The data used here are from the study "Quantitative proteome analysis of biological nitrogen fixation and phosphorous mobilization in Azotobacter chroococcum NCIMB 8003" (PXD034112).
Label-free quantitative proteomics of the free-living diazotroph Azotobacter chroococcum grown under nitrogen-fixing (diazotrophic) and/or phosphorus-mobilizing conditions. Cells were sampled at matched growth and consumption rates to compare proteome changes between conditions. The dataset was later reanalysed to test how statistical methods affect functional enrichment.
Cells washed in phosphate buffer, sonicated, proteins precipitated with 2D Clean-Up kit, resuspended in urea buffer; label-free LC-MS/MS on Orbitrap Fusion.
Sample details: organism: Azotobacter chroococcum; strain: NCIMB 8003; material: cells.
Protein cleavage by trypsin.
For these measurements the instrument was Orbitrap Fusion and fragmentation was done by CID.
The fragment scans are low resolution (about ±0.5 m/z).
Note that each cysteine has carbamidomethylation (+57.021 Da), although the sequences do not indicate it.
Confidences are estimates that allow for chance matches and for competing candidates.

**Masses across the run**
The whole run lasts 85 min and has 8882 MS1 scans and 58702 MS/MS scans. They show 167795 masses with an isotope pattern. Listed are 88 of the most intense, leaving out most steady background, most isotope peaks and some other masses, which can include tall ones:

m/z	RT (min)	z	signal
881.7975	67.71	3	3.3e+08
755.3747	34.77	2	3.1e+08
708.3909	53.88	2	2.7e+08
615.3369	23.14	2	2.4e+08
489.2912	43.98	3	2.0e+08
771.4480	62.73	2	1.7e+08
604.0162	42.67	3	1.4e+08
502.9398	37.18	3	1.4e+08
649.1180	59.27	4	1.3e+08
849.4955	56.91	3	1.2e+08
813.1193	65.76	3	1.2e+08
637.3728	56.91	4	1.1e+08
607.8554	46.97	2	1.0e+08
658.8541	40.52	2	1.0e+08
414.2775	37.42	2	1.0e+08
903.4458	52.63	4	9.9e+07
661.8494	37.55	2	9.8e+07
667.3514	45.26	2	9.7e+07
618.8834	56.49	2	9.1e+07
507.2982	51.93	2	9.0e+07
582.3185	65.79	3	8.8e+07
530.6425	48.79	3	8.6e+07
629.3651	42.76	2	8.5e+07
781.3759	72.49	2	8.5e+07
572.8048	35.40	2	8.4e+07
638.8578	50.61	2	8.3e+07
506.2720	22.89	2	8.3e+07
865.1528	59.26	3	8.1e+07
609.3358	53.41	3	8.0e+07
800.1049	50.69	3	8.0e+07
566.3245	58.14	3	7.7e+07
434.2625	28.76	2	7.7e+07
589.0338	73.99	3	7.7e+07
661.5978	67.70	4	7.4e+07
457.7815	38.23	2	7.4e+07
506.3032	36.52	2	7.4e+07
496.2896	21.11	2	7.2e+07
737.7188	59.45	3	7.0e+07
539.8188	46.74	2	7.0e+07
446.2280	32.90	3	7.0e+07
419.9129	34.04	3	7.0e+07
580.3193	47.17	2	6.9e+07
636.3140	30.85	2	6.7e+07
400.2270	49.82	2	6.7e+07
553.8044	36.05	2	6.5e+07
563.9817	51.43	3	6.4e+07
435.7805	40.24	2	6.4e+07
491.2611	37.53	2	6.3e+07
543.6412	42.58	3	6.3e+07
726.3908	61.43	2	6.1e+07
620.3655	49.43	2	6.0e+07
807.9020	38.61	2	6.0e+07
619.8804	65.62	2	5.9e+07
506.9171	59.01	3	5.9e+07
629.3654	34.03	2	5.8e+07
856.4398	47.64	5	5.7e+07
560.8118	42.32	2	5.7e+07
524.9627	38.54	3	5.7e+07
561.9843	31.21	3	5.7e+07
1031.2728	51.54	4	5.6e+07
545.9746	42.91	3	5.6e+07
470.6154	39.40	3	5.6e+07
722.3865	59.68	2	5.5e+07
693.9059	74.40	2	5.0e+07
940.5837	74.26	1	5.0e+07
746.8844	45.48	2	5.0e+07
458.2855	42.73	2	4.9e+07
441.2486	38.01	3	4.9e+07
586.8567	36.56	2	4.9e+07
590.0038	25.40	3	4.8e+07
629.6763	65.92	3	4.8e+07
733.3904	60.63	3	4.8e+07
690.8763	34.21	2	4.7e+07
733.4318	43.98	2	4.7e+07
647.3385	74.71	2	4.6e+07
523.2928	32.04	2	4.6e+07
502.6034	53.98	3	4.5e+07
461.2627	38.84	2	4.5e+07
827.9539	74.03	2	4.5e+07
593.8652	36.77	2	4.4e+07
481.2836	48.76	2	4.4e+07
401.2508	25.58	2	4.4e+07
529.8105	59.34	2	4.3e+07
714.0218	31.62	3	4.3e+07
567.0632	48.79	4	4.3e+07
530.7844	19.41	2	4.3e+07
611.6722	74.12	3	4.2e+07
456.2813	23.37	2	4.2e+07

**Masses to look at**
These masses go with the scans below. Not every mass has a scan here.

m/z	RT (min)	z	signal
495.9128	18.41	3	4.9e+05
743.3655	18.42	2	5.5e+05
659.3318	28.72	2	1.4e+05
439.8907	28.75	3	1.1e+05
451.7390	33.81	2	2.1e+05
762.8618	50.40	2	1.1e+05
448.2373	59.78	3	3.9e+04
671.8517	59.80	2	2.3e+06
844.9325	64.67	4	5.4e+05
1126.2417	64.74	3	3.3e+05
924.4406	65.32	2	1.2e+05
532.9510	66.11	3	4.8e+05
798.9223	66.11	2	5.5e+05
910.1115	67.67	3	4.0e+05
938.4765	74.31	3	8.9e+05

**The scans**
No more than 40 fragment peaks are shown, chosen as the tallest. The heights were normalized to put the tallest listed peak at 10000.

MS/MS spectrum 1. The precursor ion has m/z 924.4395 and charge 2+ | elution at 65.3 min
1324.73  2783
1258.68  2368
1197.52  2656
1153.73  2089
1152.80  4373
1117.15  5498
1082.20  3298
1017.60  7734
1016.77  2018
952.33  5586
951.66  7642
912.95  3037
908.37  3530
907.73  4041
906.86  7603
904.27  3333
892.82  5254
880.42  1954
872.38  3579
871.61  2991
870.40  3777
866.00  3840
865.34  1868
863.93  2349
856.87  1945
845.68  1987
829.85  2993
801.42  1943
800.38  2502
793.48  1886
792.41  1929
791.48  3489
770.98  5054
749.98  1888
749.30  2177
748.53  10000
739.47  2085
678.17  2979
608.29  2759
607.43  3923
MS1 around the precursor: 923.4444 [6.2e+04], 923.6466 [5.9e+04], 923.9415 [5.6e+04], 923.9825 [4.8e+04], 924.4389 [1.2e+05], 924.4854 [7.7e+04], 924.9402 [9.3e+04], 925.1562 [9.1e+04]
Putative peptide: FVGGYQFEELADTDTR
Probability: 0.90
Peaks accounted for:
| m/z | ion |
|---|---|
| 607.43 | y5 |
| 791.48 | y7 |
| 678.17 | y6 |
| 1324.73 | y11 |
| 792.41 | y7 isotope |

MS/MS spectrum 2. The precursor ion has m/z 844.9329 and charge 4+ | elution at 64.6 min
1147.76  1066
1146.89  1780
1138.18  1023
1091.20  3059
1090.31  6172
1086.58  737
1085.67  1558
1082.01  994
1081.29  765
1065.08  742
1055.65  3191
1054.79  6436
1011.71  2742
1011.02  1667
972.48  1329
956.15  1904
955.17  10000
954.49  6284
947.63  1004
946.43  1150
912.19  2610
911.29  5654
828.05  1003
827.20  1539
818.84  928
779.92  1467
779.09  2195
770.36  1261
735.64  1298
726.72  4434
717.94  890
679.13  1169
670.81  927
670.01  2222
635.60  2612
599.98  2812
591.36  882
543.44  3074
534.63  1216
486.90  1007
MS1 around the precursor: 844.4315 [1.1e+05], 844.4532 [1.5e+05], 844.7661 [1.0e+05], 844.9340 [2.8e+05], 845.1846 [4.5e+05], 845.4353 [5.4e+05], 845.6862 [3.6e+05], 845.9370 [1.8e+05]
Putative peptide: AQEDKSNAGALIASLSNPWGETVPADKGTTGYK
Probability: 0.60
Not ruled out: something unlisted - 0.40
Peaks accounted for:
| m/z | ion |
|---|---|
| 1054.79 | y20++ |
| 954.49 | y18++ |
| 1090.31 | y21++ |
| 911.29 | y17++ |
| 543.44 | b11++ |
| 599.98 | b12++ |
| 635.60 | b13++ |
| 779.09 | b16++ |
| 1146.89 | y22++ |
| 1011.02 | y19++ |
| 1085.67 | b11 |
| 972.48 | b10 |
| 735.64 | b15++ |
| 679.13 | b14++ |
| 486.90 | b10++ |
| 1081.29 | y21-H2O++ |
| 1086.58 | b11 isotope |

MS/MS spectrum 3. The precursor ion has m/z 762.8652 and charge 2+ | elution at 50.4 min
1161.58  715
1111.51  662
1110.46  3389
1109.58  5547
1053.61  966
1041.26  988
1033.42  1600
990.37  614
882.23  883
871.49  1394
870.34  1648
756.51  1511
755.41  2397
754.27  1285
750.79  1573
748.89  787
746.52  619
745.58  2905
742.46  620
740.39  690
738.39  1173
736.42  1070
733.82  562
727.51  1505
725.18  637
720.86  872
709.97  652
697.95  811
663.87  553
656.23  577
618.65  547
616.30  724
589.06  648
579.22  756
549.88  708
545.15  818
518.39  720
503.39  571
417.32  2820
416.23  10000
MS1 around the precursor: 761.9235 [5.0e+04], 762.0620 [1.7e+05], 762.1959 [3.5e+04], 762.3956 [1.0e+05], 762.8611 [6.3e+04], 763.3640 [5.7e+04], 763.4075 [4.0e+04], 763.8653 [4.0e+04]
Putative peptide: AYEQYDPLEPGSR
Probability: 0.99
Peaks accounted for:
| m/z | ion |
|---|---|
| 416.23 | y4 |
| 1109.58 | b9 |
| 1110.46 | b9 isotope |
| 417.32 | y4 isotope |
| 755.41 | y7 |
| 870.34 | y8 |
| 1033.42 | y9 |
| 756.51 | y7 isotope |
| 727.51 | y12++ |
| 738.39 | y7-NH3 |
| 545.15 | y5 |
| 1161.58 | y10 |

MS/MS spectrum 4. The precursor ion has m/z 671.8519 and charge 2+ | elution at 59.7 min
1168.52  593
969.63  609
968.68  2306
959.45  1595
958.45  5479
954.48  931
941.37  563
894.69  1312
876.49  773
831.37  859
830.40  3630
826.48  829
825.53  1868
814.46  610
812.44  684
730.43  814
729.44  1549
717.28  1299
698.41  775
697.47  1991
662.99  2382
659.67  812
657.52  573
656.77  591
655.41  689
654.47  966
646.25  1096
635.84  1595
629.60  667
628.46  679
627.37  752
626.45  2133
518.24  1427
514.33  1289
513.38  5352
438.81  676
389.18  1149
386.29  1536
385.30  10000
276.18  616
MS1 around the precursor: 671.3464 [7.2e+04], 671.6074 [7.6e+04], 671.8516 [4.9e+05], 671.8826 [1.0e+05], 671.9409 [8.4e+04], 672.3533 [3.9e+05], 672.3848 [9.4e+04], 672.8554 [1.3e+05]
Putative peptide: CDLEQALQPLR
Probability: 0.99
Peaks accounted for:
| m/z | ion |
|---|---|
| 385.30 | y3 |
| 958.45 | b8 |
| 513.38 | y4 |
| 830.40 | b7 |
| 662.99 | prec-H2O++ |
| 626.45 | y5 |
| 697.47 | y6 |
| 825.53 | y7 |
| 959.45 | b8 isotope |
| 386.29 | y3 isotope |
| 518.24 | b4 |
| 717.28 | b6 |
| 514.33 | y4 isotope |
| 389.18 | b3 |
| 646.25 | b5 |
| 954.48 | y8 |
| 831.37 | b7 isotope |
| 826.48 | y7 isotope |
| 698.41 | y6 isotope |
| 627.37 | y5 isotope |
| 812.44 | b7-H2O |
| 276.18 | b2 |
| 1168.52 | b10 |
| 941.37 | b8-NH3 |

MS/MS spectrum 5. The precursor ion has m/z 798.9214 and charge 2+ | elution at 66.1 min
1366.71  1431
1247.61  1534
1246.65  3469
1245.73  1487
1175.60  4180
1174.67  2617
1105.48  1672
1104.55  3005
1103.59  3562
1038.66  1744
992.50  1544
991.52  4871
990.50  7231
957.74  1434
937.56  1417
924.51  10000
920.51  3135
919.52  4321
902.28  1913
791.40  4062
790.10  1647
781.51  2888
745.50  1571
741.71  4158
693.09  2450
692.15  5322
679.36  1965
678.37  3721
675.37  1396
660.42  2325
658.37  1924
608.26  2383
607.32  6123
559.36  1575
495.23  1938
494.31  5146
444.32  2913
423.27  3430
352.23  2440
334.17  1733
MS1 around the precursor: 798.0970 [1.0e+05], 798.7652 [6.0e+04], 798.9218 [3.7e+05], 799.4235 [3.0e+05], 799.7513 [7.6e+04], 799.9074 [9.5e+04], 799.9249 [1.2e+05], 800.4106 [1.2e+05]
Putative peptide: DVHAALAQMTDIVGR
Probability: 0.99
Peaks accounted for:
| m/z | ion |
|---|---|
| 990.50 | y9 |
| 607.32 | b6 |
| 692.15 | y13++ |
| 494.31 | b5 |
| 991.52 | y9 isotope |
| 919.52 | y8 |
| 741.71 | y14++ |
| 791.40 | y7 |
| 678.37 | b7 |
| 1103.59 | y10 |
| 423.27 | b4 |
| 920.51 | y8 isotope |
| 1104.55 | y10 isotope |
| 444.32 | y4 |
| 1174.67 | y11 |
| 352.23 | b3 |
| 608.26 | b6 isotope |
| 660.42 | y6 |
| 679.36 | b7 isotope |
| 495.23 | b5 isotope |
| 1038.66 | b10 |
| 334.17 | b3-H2O |
| 790.10 | prec-H2O++ |
| 559.36 | y5 |
| 1245.73 | y12 |
| 937.56 | b9 |

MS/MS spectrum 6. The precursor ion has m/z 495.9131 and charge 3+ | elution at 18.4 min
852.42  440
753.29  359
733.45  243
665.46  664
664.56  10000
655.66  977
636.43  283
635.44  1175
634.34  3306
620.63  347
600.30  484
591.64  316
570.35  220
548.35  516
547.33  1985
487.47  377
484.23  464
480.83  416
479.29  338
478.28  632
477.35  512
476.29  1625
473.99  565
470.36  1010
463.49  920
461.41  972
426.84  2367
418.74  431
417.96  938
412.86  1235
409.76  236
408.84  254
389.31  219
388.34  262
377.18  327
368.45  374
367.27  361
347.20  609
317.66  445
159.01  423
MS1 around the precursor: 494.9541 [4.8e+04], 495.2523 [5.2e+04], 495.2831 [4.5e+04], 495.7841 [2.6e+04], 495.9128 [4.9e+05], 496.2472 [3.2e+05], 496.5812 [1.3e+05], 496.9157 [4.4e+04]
Putative peptide: SAGAQHSNVSAETAR
Probability: 0.99
Peaks accounted for:
| m/z | ion |
|---|---|
| 664.56 | y13++ |
| 634.34 | y6 |
| 426.84 | b9++ |
| 547.33 | y5 |
| 476.29 | y4 |
| 635.44 | y6 isotope |
| 470.36 | b10++ |
| 461.41 | b10-H2O++ |
| 417.96 | b9-H2O++ |
| 347.20 | y3 |
| 548.35 | y5 isotope |
| 477.35 | y4 isotope |
| 600.30 | y11++ |
| 317.66 | y6++ |
| 852.42 | b9 |
| 159.01 | b2 |
| 367.27 | y7++ |
| 753.29 | b8 |
| 377.18 | b8++ |
| 733.45 | y7 |
| 570.35 | b12++ |

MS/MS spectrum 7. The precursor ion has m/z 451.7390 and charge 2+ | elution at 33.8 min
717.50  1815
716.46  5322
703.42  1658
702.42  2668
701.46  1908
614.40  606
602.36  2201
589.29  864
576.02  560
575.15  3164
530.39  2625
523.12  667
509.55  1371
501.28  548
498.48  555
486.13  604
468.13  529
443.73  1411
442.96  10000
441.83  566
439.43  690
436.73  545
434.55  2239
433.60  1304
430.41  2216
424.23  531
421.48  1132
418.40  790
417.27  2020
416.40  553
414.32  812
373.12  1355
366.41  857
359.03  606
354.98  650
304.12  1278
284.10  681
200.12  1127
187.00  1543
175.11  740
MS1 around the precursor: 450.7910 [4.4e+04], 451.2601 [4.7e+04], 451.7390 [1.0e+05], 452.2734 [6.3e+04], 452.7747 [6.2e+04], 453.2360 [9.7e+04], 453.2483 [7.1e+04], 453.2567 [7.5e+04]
Putative peptide: GEGELLER
Probability: 0.85
Not ruled out: something unlisted - 0.15
Peaks accounted for:
| m/z | ion |
|---|---|
| 442.96 | prec-H2O++ |
| 716.46 | y6 |
| 530.39 | y4 |
| 417.27 | y3 |
| 717.50 | y6 isotope |
| 187.00 | b2 |
| 373.12 | b4 |
| 304.12 | y2 |
| 414.32 | y7-H2O++ |
| 418.40 | y3 isotope |
| 175.11 | y1 |
| 486.13 | b5 |
| 468.13 | b5-H2O |

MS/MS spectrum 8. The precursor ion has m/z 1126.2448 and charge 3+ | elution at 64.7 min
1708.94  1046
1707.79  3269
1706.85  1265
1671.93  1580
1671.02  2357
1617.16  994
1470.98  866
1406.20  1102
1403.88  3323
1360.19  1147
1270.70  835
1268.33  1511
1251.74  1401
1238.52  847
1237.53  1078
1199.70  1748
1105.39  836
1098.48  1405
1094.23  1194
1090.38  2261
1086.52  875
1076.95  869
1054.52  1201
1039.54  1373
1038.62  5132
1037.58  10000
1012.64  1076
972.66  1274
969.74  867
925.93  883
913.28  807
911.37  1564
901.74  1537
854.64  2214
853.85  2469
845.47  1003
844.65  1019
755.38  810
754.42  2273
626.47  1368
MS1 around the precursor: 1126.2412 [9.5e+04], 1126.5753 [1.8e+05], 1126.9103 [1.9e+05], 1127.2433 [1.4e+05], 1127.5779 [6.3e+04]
Putative peptide: AQEDKSNAGALIASLSNPWGETVPADKGTTGYK
Probability: 0.90
Peaks accounted for:
| m/z | ion |
|---|---|
| 1037.58 | y10 |
| 1038.62 | y10 isotope |
| 853.85 | y16++ |
| 1671.02 | b17 |
| 754.42 | y7 |
| 1090.38 | y21++ |
| 1671.93 | b17 isotope |
| 911.37 | y17++ |
| 1251.74 | b13-H2O |
| 626.47 | y6 |
| 972.66 | b10 |
| 1706.85 | y16 |
| 1054.52 | y20++ |
| 1360.19 | y27++ |
| 1237.53 | y12 |
| 844.65 | b8 |
| 1238.52 | y12 isotope |

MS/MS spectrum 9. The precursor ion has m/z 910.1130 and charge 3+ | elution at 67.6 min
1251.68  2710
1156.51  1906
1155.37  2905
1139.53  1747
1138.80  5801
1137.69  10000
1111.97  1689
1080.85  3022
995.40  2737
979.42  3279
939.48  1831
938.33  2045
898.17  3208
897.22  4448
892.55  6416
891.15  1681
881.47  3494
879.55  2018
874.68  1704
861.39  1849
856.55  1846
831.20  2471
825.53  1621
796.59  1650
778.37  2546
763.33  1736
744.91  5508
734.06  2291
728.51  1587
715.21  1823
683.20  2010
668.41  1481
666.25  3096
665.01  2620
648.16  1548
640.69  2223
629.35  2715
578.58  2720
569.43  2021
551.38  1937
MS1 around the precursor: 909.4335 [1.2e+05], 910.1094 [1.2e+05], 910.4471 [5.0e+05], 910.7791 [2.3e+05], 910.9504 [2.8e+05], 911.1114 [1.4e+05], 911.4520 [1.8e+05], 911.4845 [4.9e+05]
Putative peptide: LLQTLATNNVFLSSACGGGGTCAQCK
Probability: 0.85
Not ruled out: something unlisted - 0.15
Peaks accounted for:
| m/z | ion |
|---|---|
| 881.47 | y8 |
| 666.25 | y5 |
| 1080.85 | y21++ |
| 1155.37 | y11 |
| 995.40 | y10 |
| 1251.68 | y24++ |
| 831.20 | y16++ |
| 938.33 | y9 |
| 569.43 | b5 |
| 551.38 | b5-H2O |
| 1156.51 | y11 isotope |
| 1111.97 | b22++ |
| 648.16 | y5-H2O or y13-H2O++ |

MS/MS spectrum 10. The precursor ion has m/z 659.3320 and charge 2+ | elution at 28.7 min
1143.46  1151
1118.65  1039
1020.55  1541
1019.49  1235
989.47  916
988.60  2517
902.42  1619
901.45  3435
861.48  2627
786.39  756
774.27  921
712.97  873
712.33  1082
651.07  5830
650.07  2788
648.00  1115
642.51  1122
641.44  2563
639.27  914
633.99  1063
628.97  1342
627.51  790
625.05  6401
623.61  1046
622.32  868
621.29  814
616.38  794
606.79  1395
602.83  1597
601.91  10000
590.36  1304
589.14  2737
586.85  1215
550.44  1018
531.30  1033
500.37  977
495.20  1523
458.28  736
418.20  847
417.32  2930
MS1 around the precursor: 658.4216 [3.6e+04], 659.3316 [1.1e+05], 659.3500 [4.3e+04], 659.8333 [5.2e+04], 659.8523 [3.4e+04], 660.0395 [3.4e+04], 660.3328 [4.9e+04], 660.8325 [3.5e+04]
Putative peptide: DREVSQADLER
Probability: 0.99
Peaks accounted for:
| m/z | ion |
|---|---|
| 601.91 | y10++ |
| 651.07 | prec-NH3++ |
| 901.45 | b8 |
| 417.32 | y3 |
| 650.07 | prec-H2O++ |
| 902.42 | b8 isotope |
| 1143.46 | b10 |
| 500.37 | b4 |
| 418.20 | y3 isotope |
| 786.39 | b7 |

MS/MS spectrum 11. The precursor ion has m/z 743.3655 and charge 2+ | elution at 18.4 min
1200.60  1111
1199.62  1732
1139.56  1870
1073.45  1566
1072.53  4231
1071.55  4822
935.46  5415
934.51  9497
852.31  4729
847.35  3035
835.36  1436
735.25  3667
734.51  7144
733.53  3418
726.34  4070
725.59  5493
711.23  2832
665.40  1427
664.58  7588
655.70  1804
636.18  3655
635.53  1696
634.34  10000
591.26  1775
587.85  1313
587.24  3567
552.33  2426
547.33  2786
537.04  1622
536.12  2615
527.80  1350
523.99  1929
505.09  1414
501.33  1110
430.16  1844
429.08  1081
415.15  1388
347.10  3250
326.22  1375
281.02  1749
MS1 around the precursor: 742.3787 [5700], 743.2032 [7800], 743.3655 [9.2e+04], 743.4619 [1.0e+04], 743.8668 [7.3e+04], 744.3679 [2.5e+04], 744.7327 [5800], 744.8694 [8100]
Same neutral mass as scan 6, at another charge and at about the same time. The peaks in common include scan 6's b9, y3, y5, y6, y7 and y13++.
Putative peptide: SAGAQHSNVSAETAR
Probability: 0.99
Peaks accounted for:
| m/z | ion |
|---|---|
| 634.34 | y6 |
| 934.51 | y9 |
| 664.58 | y13++ |
| 734.51 | prec-H2O++ |
| 935.46 | y9 isotope |
| 1071.55 | y10 |
| 852.31 | b9 |
| 636.18 | y12++ |
| 733.53 | y7 |
| 347.10 | y3 |
| 847.35 | y8 |
| 547.33 | y5 |
| 552.33 | b6 |
| 1139.56 | b12 |
| 1199.62 | y11 |
| 635.53 | y6 isotope |
| 835.36 | b9-NH3 |
| 415.15 | b5 |
| 1200.60 | y11 isotope |

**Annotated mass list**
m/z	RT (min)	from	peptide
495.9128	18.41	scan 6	SAGAQHSNVSAETAR
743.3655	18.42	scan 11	SAGAQHSNVSAETAR
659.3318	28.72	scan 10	DREVSQADLER
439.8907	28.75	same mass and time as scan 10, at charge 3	DREVSQADLER
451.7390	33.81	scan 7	GEGELLER
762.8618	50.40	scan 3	AYEQYDPLEPGSR
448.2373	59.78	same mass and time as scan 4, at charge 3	CDLEQALQPLR
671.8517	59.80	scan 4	CDLEQALQPLR
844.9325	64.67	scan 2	AQEDKSNAGALIASLSNPWGETVPADKGTTGYK (uncertain)
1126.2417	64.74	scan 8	AQEDKSNAGALIASLSNPWGETVPADKGTTGYK
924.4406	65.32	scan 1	FVGGYQFEELADTDTR
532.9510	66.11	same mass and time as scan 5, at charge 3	DVHAALAQMTDIVGR
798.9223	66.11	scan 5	DVHAALAQMTDIVGR
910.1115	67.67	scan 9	LLQTLATNNVFLSSACGGGGTCAQCK
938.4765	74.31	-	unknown